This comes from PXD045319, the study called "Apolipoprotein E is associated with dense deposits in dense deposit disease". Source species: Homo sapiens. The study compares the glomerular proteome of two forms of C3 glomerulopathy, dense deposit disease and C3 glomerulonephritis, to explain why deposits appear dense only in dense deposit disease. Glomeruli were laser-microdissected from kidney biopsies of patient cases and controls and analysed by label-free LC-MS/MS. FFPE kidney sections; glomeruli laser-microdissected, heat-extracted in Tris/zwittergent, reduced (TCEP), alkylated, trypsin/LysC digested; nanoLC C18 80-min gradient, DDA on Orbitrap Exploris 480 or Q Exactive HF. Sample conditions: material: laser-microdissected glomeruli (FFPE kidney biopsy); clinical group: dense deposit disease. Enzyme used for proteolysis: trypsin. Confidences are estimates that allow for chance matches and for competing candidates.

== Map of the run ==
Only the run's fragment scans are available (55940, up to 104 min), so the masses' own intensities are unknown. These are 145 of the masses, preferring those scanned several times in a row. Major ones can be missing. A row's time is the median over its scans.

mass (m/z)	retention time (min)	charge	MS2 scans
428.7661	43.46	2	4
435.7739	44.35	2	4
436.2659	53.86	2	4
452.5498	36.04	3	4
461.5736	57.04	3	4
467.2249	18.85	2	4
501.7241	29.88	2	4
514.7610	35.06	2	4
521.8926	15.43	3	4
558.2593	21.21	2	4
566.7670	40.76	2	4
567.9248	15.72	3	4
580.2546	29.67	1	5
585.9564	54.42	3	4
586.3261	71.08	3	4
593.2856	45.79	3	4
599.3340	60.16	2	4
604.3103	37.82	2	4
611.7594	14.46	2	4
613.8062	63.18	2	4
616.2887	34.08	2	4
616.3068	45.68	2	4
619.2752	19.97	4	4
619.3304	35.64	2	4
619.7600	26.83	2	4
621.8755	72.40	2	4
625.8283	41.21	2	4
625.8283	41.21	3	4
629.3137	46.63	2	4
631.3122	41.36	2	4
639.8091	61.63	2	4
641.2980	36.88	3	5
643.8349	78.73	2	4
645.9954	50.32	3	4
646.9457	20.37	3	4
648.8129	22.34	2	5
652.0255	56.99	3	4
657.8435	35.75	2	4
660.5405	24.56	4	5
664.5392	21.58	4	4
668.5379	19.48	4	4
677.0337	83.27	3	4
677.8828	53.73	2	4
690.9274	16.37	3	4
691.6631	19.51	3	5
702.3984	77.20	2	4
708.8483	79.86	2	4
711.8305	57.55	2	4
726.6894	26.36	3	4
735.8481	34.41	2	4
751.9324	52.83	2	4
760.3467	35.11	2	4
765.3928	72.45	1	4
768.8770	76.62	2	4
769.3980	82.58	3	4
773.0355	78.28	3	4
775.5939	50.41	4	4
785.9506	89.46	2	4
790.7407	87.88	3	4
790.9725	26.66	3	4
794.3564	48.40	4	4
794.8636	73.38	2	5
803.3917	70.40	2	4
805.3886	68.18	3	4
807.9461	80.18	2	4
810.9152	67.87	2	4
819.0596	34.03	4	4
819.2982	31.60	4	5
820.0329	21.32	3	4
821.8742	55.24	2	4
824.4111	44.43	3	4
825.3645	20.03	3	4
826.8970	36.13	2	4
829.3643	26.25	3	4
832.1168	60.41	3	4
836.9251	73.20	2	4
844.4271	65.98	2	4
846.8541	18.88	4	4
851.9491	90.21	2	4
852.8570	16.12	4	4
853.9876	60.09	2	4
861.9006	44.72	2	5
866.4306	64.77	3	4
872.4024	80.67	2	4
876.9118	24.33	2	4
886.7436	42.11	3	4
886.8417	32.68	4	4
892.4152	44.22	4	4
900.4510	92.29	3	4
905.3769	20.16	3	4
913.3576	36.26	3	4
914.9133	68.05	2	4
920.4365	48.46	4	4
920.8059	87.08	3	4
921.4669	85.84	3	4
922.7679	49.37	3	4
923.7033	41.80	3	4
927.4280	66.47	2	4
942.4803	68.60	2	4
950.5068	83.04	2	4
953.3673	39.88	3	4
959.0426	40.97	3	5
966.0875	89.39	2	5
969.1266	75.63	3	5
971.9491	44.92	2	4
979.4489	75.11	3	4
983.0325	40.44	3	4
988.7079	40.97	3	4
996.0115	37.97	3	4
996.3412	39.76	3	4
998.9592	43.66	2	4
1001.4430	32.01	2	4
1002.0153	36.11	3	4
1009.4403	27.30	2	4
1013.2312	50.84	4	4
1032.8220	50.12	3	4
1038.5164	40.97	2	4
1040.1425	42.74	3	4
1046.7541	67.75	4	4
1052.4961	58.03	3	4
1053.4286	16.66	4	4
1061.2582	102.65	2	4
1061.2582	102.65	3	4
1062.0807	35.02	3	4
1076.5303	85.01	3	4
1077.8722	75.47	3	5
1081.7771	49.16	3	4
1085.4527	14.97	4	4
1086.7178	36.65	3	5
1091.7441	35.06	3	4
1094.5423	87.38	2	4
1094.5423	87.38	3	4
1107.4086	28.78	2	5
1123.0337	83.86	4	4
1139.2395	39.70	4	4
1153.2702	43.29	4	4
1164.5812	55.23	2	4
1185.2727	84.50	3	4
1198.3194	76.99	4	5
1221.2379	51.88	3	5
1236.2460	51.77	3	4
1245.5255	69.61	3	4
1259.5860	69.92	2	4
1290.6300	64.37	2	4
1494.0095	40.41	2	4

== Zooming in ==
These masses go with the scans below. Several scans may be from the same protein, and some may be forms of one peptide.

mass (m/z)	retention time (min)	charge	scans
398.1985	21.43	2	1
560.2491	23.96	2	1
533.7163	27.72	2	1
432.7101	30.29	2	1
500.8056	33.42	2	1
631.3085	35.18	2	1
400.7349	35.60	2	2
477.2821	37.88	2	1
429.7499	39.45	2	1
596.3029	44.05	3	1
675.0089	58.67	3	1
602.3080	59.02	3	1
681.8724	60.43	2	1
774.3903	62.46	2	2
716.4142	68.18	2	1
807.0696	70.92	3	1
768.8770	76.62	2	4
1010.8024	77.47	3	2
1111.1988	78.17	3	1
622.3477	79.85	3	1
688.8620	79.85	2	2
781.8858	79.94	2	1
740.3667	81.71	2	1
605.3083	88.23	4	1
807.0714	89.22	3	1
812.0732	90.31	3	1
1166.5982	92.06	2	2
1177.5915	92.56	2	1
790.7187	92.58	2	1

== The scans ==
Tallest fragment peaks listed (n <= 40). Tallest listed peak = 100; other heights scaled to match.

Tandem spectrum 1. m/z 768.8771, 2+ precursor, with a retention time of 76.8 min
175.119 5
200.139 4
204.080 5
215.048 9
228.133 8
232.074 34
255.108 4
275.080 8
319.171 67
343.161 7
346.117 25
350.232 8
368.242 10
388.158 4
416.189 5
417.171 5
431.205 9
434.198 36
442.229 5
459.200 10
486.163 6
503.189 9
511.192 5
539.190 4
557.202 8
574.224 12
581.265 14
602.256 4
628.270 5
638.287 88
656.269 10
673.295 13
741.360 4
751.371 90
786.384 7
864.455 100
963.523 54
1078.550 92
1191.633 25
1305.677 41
Identified fragments: 864.46 (y8), 1078.55 (y10), 751.37 (y7), 638.29 (y6), 319.17 (y3), 963.52 (y9), 1305.68 (y12), 434.20 (y4), 232.07 (b2), 1191.63 (y11), 346.12 (b3), 581.27 (y5), 673.30 (b6), 574.22 (b5), 656.27 (b6-17), 459.20 (b4), 431.21 (a4), 503.19 (int C[+57.0215]NLD), 228.13 (int NL), 557.20 (b5-17), 275.08 (int C[+57.0215]N), 343.16 (int NLD), 786.38 (b7), 417.17 (y4-17), 204.08 (a2), 442.23 (int NLDV), 416.19 (y4-18), 175.12 (y1), 200.14 (int NL-28)
Candidates:
1. AC[+57.0215]NLDVILGFDGSR: 99%
From: Collagen alpha-3(VI) chain (COL6A3, P12111)

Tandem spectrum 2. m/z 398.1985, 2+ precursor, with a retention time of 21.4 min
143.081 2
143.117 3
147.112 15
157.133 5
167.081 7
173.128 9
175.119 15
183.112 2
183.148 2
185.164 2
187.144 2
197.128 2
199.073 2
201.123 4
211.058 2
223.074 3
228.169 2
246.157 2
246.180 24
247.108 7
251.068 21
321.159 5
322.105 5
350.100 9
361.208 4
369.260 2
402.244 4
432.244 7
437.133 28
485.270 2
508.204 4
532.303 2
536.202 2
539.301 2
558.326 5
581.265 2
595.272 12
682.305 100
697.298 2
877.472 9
Identified fragments: 682.31 (y6), 437.13 (int SM[+31.9898]AD), 246.18 (y2), 251.07 (int SM[+31.9898]), 147.11 (y1), 595.27 (y5), 350.10 (int M[+31.9898]AD), 173.13 (a2), 432.24 (y4), 322.11 (int SM[+31.9898]A), 201.12 (b2), 361.21 (y3), 223.07 (int SM[+31.9898]-28), 228.17 (y2-18), 183.11 (b2-18)
Candidates:
1. ISM[+31.9898]ADVK: 90%
From: Scaffold protein ILK (ILK, Q13418)

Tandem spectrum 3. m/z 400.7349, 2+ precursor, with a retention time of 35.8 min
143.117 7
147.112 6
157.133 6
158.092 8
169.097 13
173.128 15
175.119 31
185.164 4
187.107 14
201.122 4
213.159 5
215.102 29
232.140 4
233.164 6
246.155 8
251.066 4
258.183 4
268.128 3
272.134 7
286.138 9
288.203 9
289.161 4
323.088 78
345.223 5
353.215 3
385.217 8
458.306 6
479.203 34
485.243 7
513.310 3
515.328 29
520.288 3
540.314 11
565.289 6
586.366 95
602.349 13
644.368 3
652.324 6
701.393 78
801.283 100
Identified fragments: 586.37 (y5), 701.39 (y6), 175.12 (y1), 515.33 (y4), 215.10 (b2), 187.11 (a2), 286.14 (b3), 385.22 (y3-17), 158.09 (y1-17), 272.13 (y2-17), 289.16 (y2), 268.13 (b3-18)
Candidates:
1. VDAILNR: 95%
From: Collagen alpha-3(VI) chain (COL6A3, P12111)

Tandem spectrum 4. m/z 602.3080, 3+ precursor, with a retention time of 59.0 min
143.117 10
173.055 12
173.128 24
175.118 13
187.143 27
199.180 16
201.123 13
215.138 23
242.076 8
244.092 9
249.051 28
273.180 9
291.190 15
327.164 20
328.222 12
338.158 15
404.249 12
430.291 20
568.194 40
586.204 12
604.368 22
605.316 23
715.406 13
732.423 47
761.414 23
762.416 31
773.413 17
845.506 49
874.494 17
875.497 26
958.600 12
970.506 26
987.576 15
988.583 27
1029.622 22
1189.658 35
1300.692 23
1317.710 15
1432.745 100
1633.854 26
Identified fragments: 1432.75 (y12), 845.51 (y7), 732.42 (y6), 1189.66 (y10), 173.13 (int SI-28), 1300.69 (y11-17), 1029.62 (y9), 604.37 (y5), 773.41 (y13^2), 1317.71 (y11), 715.41 (y6-17), 201.12 (int SI), 958.60 (y8), 404.25 (y3), 173.06 (b2), 143.12 (y1-18), 244.09 (int DQ), 242.08 (b3-18)
Candidates:
1. GDSIDQC[+57.0215]ALIQSIKDK[+14.0157]: 55%
2. GDSIDQC[+57.0215]ALIQSIK[+14.0157]DK: 25%
Localization is not certain.
From: Collagen alpha-3(VI) chain (COL6A3, P12111)

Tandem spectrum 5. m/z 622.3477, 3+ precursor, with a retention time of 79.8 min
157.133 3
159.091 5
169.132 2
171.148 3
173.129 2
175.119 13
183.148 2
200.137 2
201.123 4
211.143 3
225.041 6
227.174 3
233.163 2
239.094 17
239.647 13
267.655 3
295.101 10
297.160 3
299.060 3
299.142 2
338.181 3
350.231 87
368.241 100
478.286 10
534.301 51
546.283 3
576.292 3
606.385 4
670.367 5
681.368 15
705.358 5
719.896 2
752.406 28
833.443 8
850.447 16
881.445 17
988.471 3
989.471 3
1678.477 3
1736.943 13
Identified fragments: 850.45 (y7), 1736.94 (y15), 239.65 (y3^2), 175.12 (y1), 478.29 (y3), 833.44 (y14^2), 576.29 (y4-17), 297.16 (y4^2), 200.14 (b2)
Candidates:
1. KADIVFLLDGSIN[+0.9840]FRR: 65%
From: Collagen alpha-3(VI) chain (COL6A3, P12111), if the peptide is right

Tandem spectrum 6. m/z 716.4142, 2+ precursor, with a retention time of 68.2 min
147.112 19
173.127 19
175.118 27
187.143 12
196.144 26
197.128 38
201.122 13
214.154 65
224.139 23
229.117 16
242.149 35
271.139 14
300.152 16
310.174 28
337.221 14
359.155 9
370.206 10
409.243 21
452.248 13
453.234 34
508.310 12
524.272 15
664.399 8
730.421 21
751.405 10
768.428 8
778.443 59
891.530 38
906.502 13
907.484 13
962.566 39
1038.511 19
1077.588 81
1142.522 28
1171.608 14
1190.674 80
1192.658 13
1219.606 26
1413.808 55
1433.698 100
Identified fragments: 1077.59 (y9), 1190.67 (y10), 214.15 (a2), 778.44 (y6), 962.57 (y8), 891.53 (y7), 242.15 (b2), 453.23 (b4-17), 310.17 (y2), 224.14 (b2-18), 409.24 (y3), 147.11 (y1), 229.12 (int ID), 300.15 (int IDA), 524.27 (b5-17), 271.14 (int NK[+27.9949]), 337.22 (b3-18), 907.48 (b8-17), 452.25 (b4-18), 906.50 (b8-18), 201.12 (int ID-28), 508.31 (y4), 370.21 (int NK[+27.9949]V), 664.40 (y5), 768.43 (b7)
Candidates:
1. QIIDAINK[+27.9949]VVYK: 90%
From: Collagen alpha-3(VI) chain (COL6A3, P12111)

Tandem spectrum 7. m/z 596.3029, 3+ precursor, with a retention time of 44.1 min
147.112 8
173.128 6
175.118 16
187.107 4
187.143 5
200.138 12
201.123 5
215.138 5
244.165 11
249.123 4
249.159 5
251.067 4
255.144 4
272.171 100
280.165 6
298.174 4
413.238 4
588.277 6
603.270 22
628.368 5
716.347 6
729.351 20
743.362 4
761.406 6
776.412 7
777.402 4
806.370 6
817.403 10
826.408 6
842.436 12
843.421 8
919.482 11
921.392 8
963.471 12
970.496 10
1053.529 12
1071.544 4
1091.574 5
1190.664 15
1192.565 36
Identified fragments: 272.17 (y2), 603.27 (y5), 729.35 (b6), 175.12 (y1), 200.14 (a2), 842.44 (b7), 1053.53 (b9-18), 817.40 (y7), 970.50 (b8), 716.35 (y6), 215.14 (int TI), 187.14 (int TI-28), 255.14 (y2-17), 1071.54 (b9)
Candidates:
1. NIDRTELQTITN[+0.9840]DPR: 95%
From: Collagen alpha-3(VI) chain (COL6A3, P12111)

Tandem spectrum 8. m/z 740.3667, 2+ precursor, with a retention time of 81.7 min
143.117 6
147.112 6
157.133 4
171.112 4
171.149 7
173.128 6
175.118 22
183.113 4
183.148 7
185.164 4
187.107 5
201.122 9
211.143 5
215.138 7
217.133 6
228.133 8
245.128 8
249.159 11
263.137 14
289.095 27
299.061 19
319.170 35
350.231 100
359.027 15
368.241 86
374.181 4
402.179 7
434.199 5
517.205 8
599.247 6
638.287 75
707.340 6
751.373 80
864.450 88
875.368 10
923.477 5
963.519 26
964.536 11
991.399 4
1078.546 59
Against scan 1, the neutral mass is about 57.02 Da lighter. The peaks in common include that scan's y1, y3, y4, y6, y7, y8, y9 and y10. Shifted by that mass: scan 1's b3 to 289.10, b4 to 402.18, b5 to 517.21.
Identified fragments: 864.45 (y8), 751.37 (y7), 638.29 (y6), 1078.55 (y10), 319.17 (y3), 289.10 (b3), 963.52 (y9), 175.12 (y1), 517.21 (b5), 228.13 (int NL), 402.18 (b4), 143.12 (int LG-28), 599.25 (b6-17), 434.20 (y4), 171.11 (int LG), 374.18 (a4)
Candidates:
1. ACNLDVILGFDGSR: 99%
From: Collagen alpha-3(VI) chain (COL6A3, P12111)

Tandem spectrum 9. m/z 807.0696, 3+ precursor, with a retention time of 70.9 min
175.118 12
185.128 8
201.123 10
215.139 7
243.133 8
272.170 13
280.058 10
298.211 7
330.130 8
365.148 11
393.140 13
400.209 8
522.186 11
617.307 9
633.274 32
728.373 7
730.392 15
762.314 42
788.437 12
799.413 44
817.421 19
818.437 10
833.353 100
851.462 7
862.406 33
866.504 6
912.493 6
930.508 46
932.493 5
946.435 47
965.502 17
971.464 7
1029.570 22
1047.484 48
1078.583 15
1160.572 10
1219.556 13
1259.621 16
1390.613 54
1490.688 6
Identified fragments: 833.35 (y7), 1390.61 (y12), 1047.48 (y9), 946.44 (y8), 930.51 (b8), 799.41 (b7-18), 762.31 (y6), 633.27 (y5), 1029.57 (b9), 817.42 (b7), 1259.62 (b11), 730.39 (b6), 272.17 (y2), 175.12 (y1), 201.12 (int LS), 1160.57 (y10), 617.31 (b5), 185.13 (int IA), 400.21 (b7-18^2), 330.13 (int VN[+0.9840]D), 728.37 (b13-18^2), 215.14 (int LT), 912.49 (b8-18), 866.50 (b8-64)
Candidates:
1. M[+15.9949]RDVVLSIVN[+0.9840]DLTIAESNC[+57.0215]PR: 95%
From: Collagen alpha-3(VI) chain (COL6A3, P12111)

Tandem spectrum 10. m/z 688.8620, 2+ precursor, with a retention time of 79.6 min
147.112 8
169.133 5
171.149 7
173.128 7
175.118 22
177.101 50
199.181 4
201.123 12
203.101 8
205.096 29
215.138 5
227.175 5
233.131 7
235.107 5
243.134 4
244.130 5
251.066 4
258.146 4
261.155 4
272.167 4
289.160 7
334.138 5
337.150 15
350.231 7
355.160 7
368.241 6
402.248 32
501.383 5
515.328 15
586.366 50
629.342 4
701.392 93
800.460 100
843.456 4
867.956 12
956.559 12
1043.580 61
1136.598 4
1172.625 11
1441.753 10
Against scan 3, this peptide measures about 576.25 Da heavier. Shared peaks include that scan's y1, y2, y4, y5 and y6.
Identified fragments: 800.46 (y7), 701.39 (y6), 1043.58 (y9), 177.10 (a2), 586.37 (y5), 402.25 (y3), 205.10 (b2), 175.12 (y1), 515.33 (y4), 1172.63 (y10), 289.16 (y2), 227.18 (int IL), 244.13 (int SK[+27.9949]), 334.14 (b3), 199.18 (int IL-28)
Candidates:
1. GFESK[+27.9949]VDAILNR: 90%
From: Collagen alpha-3(VI) chain (COL6A3, P12111)

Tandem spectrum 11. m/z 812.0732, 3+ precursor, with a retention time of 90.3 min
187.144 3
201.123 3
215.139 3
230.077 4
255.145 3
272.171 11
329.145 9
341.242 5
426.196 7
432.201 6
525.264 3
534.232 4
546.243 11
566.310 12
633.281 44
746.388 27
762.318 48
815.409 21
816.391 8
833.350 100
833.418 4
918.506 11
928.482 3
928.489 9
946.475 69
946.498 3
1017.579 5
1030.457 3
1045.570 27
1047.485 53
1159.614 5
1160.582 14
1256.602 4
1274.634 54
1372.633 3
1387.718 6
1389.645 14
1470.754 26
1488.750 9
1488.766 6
Compared with scan 9, the neutral mass is about 15.01 Da heavier. The peaks in common include scan 9's y2, y5, y6, y7, y9 and y10. Shifted by that mass: that scan's b11 to 1274.63.
Identified fragments: 833.35 (y7), 1274.63 (b11), 1047.49 (y9), 762.32 (y6), 633.28 (y5), 746.39 (b6), 1045.57 (b9), 1470.75 (b13-18), 815.41 (b7-18), 1389.65 (y12), 1160.58 (y10), 918.51 (a8), 272.17 (y2), 546.24 (y4), 928.49 (b8-18), 329.15 (int VND), 816.39 (b7-17), 1488.77 (b13), 432.20 (y3), 1387.72 (b12), 1017.58 (a9), 1159.61 (b10), 534.23 (b4), 833.42 (b7), 230.08 (int ND), 187.14 (int LT-28), 1030.46 (y9-17), 255.15 (y2-17), 215.14 (int LT), 201.12 (int LS), 946.50 (b8)
Candidates:
1. M[+31.9898]RDVVLSIVNDLTIAESNC[+57.0215]PR: 70%
From: Collagen alpha-3(VI) chain (COL6A3, P12111), if the peptide is right

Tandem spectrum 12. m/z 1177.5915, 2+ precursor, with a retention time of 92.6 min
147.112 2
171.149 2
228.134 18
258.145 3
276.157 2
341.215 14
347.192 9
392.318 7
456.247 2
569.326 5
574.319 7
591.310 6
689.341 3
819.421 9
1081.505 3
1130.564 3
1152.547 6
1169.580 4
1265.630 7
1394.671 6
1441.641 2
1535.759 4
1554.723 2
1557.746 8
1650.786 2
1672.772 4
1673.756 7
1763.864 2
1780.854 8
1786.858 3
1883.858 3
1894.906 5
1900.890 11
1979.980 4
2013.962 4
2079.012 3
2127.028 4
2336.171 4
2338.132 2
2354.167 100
Identified fragments: none made
Candidates: not identified

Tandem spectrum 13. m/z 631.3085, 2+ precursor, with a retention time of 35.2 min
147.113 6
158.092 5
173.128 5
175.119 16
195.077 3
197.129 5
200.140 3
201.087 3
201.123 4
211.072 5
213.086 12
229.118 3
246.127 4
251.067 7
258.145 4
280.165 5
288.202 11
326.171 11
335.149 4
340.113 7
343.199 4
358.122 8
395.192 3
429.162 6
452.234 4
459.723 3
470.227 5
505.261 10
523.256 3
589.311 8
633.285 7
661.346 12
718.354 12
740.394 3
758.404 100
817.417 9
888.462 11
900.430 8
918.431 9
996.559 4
Identified fragments: 758.40 (y8), 661.35 (y7), 213.09 (b2-18), 326.17 (b3-18), 505.26 (y5), 918.43 (y9), 900.43 (y9-18), 147.11 (y1), 470.23 (int PGVTD), 201.12 (y2-17), 258.15 (int GVT), 459.72 (y9^2), 740.39 (y8-18), 200.14 (y2-18)
Candidates:
1. ETLC[+57.0215]PGVTDAAK: 90%
From: Collagen alpha-3(VI) chain (COL6A3, P12111)

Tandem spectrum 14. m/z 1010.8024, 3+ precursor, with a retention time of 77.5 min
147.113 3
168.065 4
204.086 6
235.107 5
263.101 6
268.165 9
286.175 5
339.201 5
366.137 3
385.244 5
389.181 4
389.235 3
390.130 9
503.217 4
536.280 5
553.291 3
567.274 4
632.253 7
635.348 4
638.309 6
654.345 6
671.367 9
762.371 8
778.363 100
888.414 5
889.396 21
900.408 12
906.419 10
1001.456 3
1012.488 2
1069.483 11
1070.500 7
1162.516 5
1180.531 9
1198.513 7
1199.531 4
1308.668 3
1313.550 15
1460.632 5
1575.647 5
Identified fragments: 778.36 (y6), 889.40 (y7-17), 1313.55 (y10), 1069.48 (y8), 906.42 (y7), 1180.53 (y20^2), 268.17 (b3-18), 390.13 (int PEM[+31.9898]), 671.37 (b7), 1198.51 (y9), 632.25 (int PEM[+31.9898]LE), 263.10 (int FD), 654.35 (b7-17), 286.18 (b3), 888.41 (y7-18), 1460.63 (y11), 1575.65 (y12), 235.11 (int FD-28), 385.24 (b4), 567.27 (int PSGPVE), 389.18 (int YQP), 503.22 (int PEM[+31.9898]L), 147.11 (y1), 1308.67 (b14), 389.24 (y3), 553.29 (b6-17)
Candidates:
1. VSVVANTPSGPVEAFDFDEYQPEM[+31.9898]LEK: 85%
From: Collagen alpha-3(VI) chain (COL6A3, P12111)

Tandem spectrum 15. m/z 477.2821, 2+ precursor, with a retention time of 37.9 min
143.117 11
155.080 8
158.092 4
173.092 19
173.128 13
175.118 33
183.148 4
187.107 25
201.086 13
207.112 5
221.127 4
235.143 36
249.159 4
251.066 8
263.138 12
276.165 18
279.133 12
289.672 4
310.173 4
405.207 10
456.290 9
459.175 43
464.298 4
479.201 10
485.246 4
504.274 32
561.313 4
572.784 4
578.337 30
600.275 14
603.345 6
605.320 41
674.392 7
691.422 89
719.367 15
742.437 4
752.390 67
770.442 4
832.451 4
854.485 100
Identified fragments: 854.49 (y6), 691.42 (y5), 235.14 (a2), 175.12 (y1), 578.34 (y4), 263.14 (b2), 674.39 (y5-17), 289.67 (y4^2), 158.09 (y1-17), 561.31 (y4-17), 464.30 (y3)
Candidates:
1. VYLNK[+14.0157]FR: 90%
From: Collagen alpha-3(VI) chain (COL6A3, P12111)

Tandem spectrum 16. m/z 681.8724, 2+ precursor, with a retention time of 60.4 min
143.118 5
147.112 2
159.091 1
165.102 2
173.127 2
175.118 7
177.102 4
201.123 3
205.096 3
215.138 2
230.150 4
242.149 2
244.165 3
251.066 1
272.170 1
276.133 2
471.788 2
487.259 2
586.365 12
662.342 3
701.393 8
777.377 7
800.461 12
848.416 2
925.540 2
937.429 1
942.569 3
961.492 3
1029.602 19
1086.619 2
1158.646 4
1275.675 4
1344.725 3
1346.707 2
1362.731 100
Relative to scan 10, this peptide measures about 13.98 Da lighter. The peaks in common include scan 10's b2, y1, y5, y6 and y7. Moved by the same mass: scan 10's y9 to 1029.60, y10 to 1158.65.
Identified fragments: 1362.73 (precursor), 1029.60 (y9), 800.46 (y7), 586.37 (y5), 701.39 (y6), 175.12 (y1), 777.38 (b7), 1158.65 (y10), 177.10 (a2), 961.49 (b9), 662.34 (b6), 942.57 (y8), 205.10 (b2), 848.42 (b8), 925.54 (y8-17), 471.79 (y8^2)
Candidates:
1. GFESK[+14.0157]VDAILNR: 90%
From: Collagen alpha-3(VI) chain (COL6A3, P12111)

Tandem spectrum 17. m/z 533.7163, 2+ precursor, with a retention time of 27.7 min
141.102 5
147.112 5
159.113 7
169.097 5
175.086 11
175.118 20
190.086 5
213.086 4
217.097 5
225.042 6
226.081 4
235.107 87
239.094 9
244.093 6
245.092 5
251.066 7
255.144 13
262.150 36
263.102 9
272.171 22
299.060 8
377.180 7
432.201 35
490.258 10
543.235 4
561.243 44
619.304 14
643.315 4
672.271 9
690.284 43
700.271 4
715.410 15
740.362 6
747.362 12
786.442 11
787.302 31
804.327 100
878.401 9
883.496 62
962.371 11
Identified fragments: 804.33 (y6), 235.11 (a2), 561.24 (y4), 690.28 (y5), 432.20 (y3), 787.30 (y6-17), 272.17 (y2), 175.12 (y1), 255.14 (y2-17), 672.27 (y5-18), 263.10 (b2), 244.09 (int NE), 245.09 (b2-18), 543.24 (y4-18), 226.08 (int NE-18)
Candidates:
1. DFNEEC[+57.0215]PR: 99%
From: Scaffold protein ILK (ILK, Q13418)

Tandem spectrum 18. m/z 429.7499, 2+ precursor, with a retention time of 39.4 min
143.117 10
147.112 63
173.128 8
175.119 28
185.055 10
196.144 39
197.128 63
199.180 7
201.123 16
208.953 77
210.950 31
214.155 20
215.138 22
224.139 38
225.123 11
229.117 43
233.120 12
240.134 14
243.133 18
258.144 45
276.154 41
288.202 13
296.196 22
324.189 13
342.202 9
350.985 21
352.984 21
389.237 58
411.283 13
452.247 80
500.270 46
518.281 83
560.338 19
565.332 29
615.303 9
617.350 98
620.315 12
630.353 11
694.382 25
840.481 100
Identified fragments: 617.35 (y5), 518.28 (y4), 452.25 (b4-18), 147.11 (y1), 389.24 (y3), 500.27 (y4-18), 258.14 (y2-18), 229.12 (int VE), 276.15 (y2), 224.14 (b2-18), 565.33 (b5-18), 694.38 (b6-18), 215.14 (int EI-28), 214.16 (a2), 243.13 (int EI), 201.12 (int VE-28), 324.19 (b3-17), 225.12 (b2-17), 342.20 (int LVE)
Candidates:
1. QLVEIEK: 98%
From: Haptoglobin (HP, P00738) (or a close relative)

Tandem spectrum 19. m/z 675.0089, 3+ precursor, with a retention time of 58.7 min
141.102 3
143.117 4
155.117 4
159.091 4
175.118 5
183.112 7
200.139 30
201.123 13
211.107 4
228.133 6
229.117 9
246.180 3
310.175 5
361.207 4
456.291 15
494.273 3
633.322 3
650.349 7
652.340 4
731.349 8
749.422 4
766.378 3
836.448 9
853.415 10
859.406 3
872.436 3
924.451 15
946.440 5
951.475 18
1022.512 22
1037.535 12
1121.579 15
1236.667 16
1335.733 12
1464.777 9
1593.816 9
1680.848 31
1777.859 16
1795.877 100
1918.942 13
Identified fragments: 1795.88 (y17), 1680.85 (y16), 200.14 (a2), 1777.86 (y17-18), 1236.67 (y12), 924.45 (y9), 201.12 (int ID-28), 1037.54 (y10), 1335.73 (y13), 853.42 (y8), 1464.78 (y14), 1593.82 (y15), 229.12 (int ID), 228.13 (b2), 175.12 (y1), 652.34 (y6), 211.11 (b2-17), 494.27 (y4), 766.38 (y7)
Candidates:
1. NIDSEEVGK[+14.0157]IASNSATAFR: 85%
From: Collagen alpha-3(VI) chain (COL6A3, P12111)

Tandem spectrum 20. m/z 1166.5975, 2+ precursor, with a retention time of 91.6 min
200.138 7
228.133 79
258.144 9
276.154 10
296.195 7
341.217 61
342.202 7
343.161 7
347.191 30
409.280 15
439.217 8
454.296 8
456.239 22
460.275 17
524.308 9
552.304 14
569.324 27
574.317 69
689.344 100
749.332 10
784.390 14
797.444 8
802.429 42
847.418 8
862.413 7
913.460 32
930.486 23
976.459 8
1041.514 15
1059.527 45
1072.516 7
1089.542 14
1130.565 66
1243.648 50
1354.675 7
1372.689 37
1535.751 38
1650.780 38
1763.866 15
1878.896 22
Identified fragments: 689.34 (y6), 228.13 (b2), 574.32 (y5), 1130.57 (y10), 341.22 (b3), 1243.65 (y11), 1059.53 (y9), 802.43 (y7), 1650.78 (y14), 1535.75 (y13), 1372.69 (y12), 913.46 (y8-17), 347.19 (y3), 569.32 (b5), 930.49 (y8), 1878.90 (y16), 460.28 (y4), 1041.51 (y9-18), 1763.87 (y15), 552.30 (b5-17), 1089.54 (b9), 276.15 (y2), 258.14 (y2-18), 454.30 (b4), 797.44 (b7), 343.16 (int LDN), 1072.52 (b9-17), 200.14 (a2), 342.20 (int LLD), 1354.68 (y12-18)
Candidates:
1. LNLLDLDYELAEQLDNIAEK: 99%
From: Collagen alpha-3(VI) chain (COL6A3, P12111)

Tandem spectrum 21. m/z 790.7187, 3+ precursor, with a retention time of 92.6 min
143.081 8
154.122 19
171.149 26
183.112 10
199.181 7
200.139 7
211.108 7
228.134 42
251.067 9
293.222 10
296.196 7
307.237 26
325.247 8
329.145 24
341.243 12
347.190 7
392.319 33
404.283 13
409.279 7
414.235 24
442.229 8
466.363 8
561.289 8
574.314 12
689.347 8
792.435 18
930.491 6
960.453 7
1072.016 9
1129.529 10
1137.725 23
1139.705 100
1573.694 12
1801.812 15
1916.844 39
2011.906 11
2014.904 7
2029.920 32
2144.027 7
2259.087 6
Identified fragments: 228.13 (b2), 1916.84 (y16), 2029.92 (y17), 329.15 (int AEQ), 1801.81 (y15), 1573.69 (y13), 574.31 (y5), 2011.91 (y17-18), 1072.02 (y18^2), 689.35 (y6), 442.23 (int LAEQ), 200.14 (a2), 211.11 (b2-17), 347.19 (y3), 930.49 (y8)
Candidates:
1. LNLLDLDYELAEQLDNIAEK with a calcium ion in place of two protons (+37.947 Da) (unlocalised): 40%
From: Collagen alpha-3(VI) chain (COL6A3, P12111), if the peptide is right

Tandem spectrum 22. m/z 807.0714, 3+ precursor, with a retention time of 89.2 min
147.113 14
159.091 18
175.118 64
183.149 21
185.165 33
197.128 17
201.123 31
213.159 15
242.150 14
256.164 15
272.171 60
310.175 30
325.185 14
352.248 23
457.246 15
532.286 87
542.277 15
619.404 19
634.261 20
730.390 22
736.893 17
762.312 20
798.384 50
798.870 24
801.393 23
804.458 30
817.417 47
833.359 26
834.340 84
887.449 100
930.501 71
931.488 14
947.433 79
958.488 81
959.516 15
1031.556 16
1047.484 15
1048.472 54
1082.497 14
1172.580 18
Same precursor as scan 9, but 18 min later. A modification may sit on another residue here, which would move the fragments between the two sites. Recurring here: that scan's b6, b7, b8, y1 and y2.
Identified fragments: 834.34 (y7), 947.43 (y8), 930.50 (b8), 175.12 (y1), 272.17 (y2), 1048.47 (y9), 817.42 (b7), 185.17 (int VL-28), 201.12 (int LS), 801.39 (precursor-17^3), 730.39 (b6), 634.26 (y5), 736.89 (b13^2), 213.16 (int VL), 457.25 (b8-17^2)
Candidates:
1. M[+15.9949]RDVVLSIVNDLTIAESN[+0.9840]C[+57.0215]PR: 80%
From: Collagen alpha-3(VI) chain (COL6A3, P12111), if the peptide is right

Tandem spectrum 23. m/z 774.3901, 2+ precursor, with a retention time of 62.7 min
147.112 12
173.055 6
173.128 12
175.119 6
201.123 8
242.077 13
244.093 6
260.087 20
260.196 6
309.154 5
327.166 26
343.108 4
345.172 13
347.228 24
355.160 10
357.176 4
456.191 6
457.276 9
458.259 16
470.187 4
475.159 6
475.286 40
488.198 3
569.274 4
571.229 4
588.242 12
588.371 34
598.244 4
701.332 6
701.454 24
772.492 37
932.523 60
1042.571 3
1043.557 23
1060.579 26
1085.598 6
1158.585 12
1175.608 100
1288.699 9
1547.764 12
Identified fragments: 1175.61 (y10), 932.52 (y8), 475.29 (y4), 772.49 (y7), 588.37 (y5), 1060.58 (y9), 347.23 (y3), 701.45 (y6), 1043.56 (y9-17), 260.09 (b3), 458.26 (y4-17), 242.08 (b3-18), 1158.59 (y10-17), 147.11 (y1), 1547.76 (precursor), 173.13 (int SI-28), 355.16 (b4-18), 457.28 (y4-18), 1288.70 (y11), 201.12 (int SI), 173.06 (b2), 260.20 (y2), 244.09 (int DQ), 475.16 (int DQC[+57.0215]A), 470.19 (b5-18), 598.24 (b6-18), 357.18 (int IDQ), 488.20 (b5), 1042.57 (y9-18)
Candidates:
1. GDSIDQC[+57.0215]ALIQSIK: 99%
From: Collagen alpha-3(VI) chain (COL6A3, P12111)

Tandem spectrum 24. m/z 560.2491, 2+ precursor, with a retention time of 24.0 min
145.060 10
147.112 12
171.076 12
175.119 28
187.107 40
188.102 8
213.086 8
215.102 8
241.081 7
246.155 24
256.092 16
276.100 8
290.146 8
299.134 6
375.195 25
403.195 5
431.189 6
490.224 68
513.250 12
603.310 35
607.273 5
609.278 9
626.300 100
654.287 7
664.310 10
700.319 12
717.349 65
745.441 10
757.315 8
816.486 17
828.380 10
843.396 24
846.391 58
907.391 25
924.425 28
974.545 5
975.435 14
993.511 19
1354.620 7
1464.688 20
Identified fragments: 490.22 (y4), 717.35 (y6), 846.39 (y7), 603.31 (y5), 175.12 (y1), 375.20 (y3), 246.16 (y2), 256.09 (b3-18), 975.44 (y8), 700.32 (y6-17), 145.06 (b2), 828.38 (y7-18)
Candidates:
1. GSEENLDEAR: 99%
From: Alpha-adducin (ADD1, P35611)

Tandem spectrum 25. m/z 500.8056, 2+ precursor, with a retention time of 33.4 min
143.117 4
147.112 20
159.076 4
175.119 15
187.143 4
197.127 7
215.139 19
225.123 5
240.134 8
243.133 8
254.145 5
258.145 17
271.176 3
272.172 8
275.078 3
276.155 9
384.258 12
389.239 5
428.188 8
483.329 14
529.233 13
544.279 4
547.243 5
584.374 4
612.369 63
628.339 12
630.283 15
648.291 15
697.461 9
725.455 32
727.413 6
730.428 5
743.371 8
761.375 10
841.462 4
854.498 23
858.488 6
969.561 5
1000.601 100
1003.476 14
Compared with scan 18, the neutral mass is about 142.11 Da heavier. The peaks in common include that scan's y1, y2 and y3.
Identified fragments: 1000.60 (precursor), 612.37 (b5), 725.46 (b6), 854.50 (b7), 147.11 (y1), 215.14 (int EI-28), 258.15 (y2-18), 483.33 (b4), 384.26 (b3), 697.46 (a6), 276.16 (y2), 243.13 (int EI), 858.49 (y7), 389.24 (y3), 254.15 (b2-17), 730.43 (y6), 225.12 (int EI-18), 841.46 (y7-17), 584.37 (a5), 271.18 (b2)
Candidates:
1. K[+14.0157]QLVEIEK: 90%
From: Haptoglobin (HP, P00738) (or a close relative)

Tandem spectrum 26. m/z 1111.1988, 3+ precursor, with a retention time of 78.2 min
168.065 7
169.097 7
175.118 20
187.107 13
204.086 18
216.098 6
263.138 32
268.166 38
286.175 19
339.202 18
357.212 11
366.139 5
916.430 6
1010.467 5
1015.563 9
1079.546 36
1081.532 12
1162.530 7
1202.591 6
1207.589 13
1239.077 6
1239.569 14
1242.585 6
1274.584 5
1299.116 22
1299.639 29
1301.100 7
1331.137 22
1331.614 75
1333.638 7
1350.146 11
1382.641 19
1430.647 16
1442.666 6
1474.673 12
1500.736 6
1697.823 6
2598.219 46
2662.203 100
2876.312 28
Identified fragments: 268.17 (b3-18), 1079.55 (y8), 2876.31 (y24), 1299.12 (y22-64^2), 1331.14 (y22^2), 175.12 (y1), 286.18 (b3), 1239.57 (y20^2 isotope), 187.11 (b2), 357.21 (int SVVA), 169.10 (b2-18), 1239.08 (y20^2), 1697.82 (y13-64)
Candidates:
1. VSVVANTPSGPVEAFDFDEYQPEM[+15.9949]LEK[+14.0157]FR: 25%
2. VSVVANTPSGPVEAFDFDEYQPE[+14.0157]M[+15.9949]LEKFR: 5%
3. VSVVANTPSGPVEAFDFDEYQPEM[+15.9949]LE[+14.0157]KFR: 5%
Localization is not certain.
From: Collagen alpha-3(VI) chain (COL6A3, P12111), if the peptide is right

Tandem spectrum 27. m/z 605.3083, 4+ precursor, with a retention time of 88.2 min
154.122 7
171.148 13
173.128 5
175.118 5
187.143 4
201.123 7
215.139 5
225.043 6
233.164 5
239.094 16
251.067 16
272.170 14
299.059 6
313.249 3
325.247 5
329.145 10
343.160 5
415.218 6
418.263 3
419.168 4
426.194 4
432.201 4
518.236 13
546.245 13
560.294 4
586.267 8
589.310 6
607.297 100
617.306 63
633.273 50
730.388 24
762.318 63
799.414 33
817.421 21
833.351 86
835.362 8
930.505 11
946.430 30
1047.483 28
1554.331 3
Against scan 9, the neutral mass is about 0.98 Da lighter. The peaks in common include that scan's b8, y1, y2, y5, y6, y7, y8 and y9.
Identified fragments: 833.35 (y7), 762.32 (y6), 617.31 (b5), 633.27 (y5), 799.41 (b7-18), 946.43 (y8), 1047.48 (y9), 730.39 (b6), 817.42 (b7), 272.17 (y2), 546.25 (y4), 518.24 (b4), 930.51 (b8), 329.15 (int VND), 201.12 (int LS), 589.31 (a5), 415.22 (int TIAE), 215.14 (int LT), 173.13 (int LS-28), 175.12 (y1), 343.16 (int NDL), 187.14 (int LT-28), 432.20 (y3), 419.17 (b3)
Candidates:
1. M[+15.9949]RDVVLSIVNDLTIAESNC[+57.0215]PR: 99%
From: Collagen alpha-3(VI) chain (COL6A3, P12111)

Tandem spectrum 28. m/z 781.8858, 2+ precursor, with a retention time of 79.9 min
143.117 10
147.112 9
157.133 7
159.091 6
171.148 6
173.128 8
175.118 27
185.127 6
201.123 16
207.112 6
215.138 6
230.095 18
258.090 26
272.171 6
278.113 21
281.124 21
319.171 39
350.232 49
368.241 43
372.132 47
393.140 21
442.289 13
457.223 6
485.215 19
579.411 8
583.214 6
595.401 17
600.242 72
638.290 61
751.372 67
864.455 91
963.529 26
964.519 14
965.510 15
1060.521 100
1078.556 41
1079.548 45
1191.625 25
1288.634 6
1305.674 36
Relative to scan 1, this peptide measures about 26.02 Da heavier. Recurring here: that scan's y3, y6, y7, y8, y9, y10, y11 and y12. Moved by the same mass: that scan's b2 to 258.09, b3 to 372.13, b4 to 485.22, b5 to 600.24.
Identified fragments: 864.46 (y8), 600.24 (b5), 751.37 (y7), 638.29 (y6), 372.13 (b3), 1078.56 (y10), 319.17 (y3), 1305.67 (y12), 175.12 (y1), 258.09 (b2), 963.53 (y9), 1191.63 (y11), 485.22 (b4), 230.10 (a2), 457.22 (a4), 583.21 (b5-17)
Candidates:
1. [+26.0157]-AC[+57.0215]NLDVILGFDGSR: 85%
From: Collagen alpha-3(VI) chain (COL6A3, P12111)

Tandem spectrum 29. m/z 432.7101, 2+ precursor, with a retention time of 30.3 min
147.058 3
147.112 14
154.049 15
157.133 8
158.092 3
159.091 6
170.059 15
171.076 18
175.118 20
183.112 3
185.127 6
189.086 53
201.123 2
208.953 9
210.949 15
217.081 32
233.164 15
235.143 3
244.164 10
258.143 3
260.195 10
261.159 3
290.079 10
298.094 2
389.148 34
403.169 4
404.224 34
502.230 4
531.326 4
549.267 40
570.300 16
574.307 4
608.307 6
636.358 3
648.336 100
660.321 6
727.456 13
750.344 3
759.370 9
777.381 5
Identified fragments: 648.34 (y5), 189.09 (a2), 389.15 (int MEQ), 217.08 (b2), 147.11 (y1), 260.20 (y2), 759.37 (y6-18), 777.38 (y6), 502.23 (int MEQL)
Candidates:
1. SEMEQLK: 85%
From: SHC SH2 domain-binding protein 1 (SHCBP1, Q8NEM2) (or a close relative)

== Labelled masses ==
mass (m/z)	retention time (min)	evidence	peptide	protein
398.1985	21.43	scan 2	ISM[+31.9898]ADVK	ILK
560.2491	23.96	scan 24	GSEENLDEAR	ADD1
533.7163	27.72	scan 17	DFNEEC[+57.0215]PR	ILK
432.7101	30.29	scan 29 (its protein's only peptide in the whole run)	SEMEQLK	SHCBP1 (or a close relative) (rests on one peptide)
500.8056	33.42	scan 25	K[+14.0157]QLVEIEK	HP (or a close relative)
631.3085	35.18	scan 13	ETLC[+57.0215]PGVTDAAK	COL6A3
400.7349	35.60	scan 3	VDAILNR	COL6A3
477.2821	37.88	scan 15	VYLNK[+14.0157]FR	COL6A3
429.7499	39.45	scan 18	QLVEIEK	HP (or a close relative)
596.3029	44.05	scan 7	NIDRTELQTITN[+0.9840]DPR	COL6A3
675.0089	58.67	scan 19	NIDSEEVGK[+14.0157]IASNSATAFR	COL6A3
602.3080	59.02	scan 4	GDSIDQC[+57.0215]ALIQSIKDK[+14.0157] (site uncertain)	COL6A3
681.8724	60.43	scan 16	GFESK[+14.0157]VDAILNR	COL6A3
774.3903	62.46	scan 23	GDSIDQC[+57.0215]ALIQSIK	COL6A3
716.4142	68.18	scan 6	QIIDAINK[+27.9949]VVYK	COL6A3
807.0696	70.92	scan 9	M[+15.9949]RDVVLSIVN[+0.9840]DLTIAESNC[+57.0215]PR	COL6A3
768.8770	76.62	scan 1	AC[+57.0215]NLDVILGFDGSR	COL6A3
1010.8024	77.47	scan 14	VSVVANTPSGPVEAFDFDEYQPEM[+31.9898]LEK	COL6A3
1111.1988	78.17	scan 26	VSVVANTPSGPVEAFDFDEYQPEM[+15.9949]LEK[+14.0157]FR (only a guess)	COL6A3, if the peptide is right
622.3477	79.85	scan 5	KADIVFLLDGSIN[+0.9840]FRR (uncertain)	COL6A3, if the peptide is right
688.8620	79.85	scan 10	GFESK[+27.9949]VDAILNR	COL6A3
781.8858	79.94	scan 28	[+26.0157]-AC[+57.0215]NLDVILGFDGSR	COL6A3
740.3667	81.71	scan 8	ACNLDVILGFDGSR	COL6A3
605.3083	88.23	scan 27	M[+15.9949]RDVVLSIVNDLTIAESNC[+57.0215]PR	COL6A3
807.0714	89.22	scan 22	M[+15.9949]RDVVLSIVNDLTIAESN[+0.9840]C[+57.0215]PR (uncertain)	COL6A3, if the peptide is right
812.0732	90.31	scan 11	M[+31.9898]RDVVLSIVNDLTIAESNC[+57.0215]PR (uncertain)	COL6A3, if the peptide is right
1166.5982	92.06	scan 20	LNLLDLDYELAEQLDNIAEK	COL6A3
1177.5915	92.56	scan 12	unknown	-
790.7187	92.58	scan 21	LNLLDLDYELAEQLDNIAEK with a calcium ion in place of two protons (+37.947 Da); the site is not settled (only a guess)	COL6A3, if the peptide is right

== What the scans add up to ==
- Scans 1, 3, 4, 6, 7, 8, 9, 10, 13, 14, 15, 16, 19, 20, 23, 27 and 28: 13 peptides of Collagen alpha-3(VI) chain (COL6A3, P12111). These scans cover residues 1577-1591, 1701-1712, 1780-1798, 1822-1847, 1857-1868, 1887-1913, 1932-1938, 2008-2027, 2371-2386 and 2421-2441 of its 3177 residues. Scans 5, 11, 21, 22 and 26 may belong here too.
- Scans 2 and 17: 2 peptides of Scaffold protein ILK (ILK, Q13418). These scans cover residues 234-241 and 335-341 of its 452 residues.
- Scans 18 and 25: 2 peptides of Haptoglobin (HP, P00738). These scans cover residues 228-235 of its 406 residues. Each could also come from a close relative.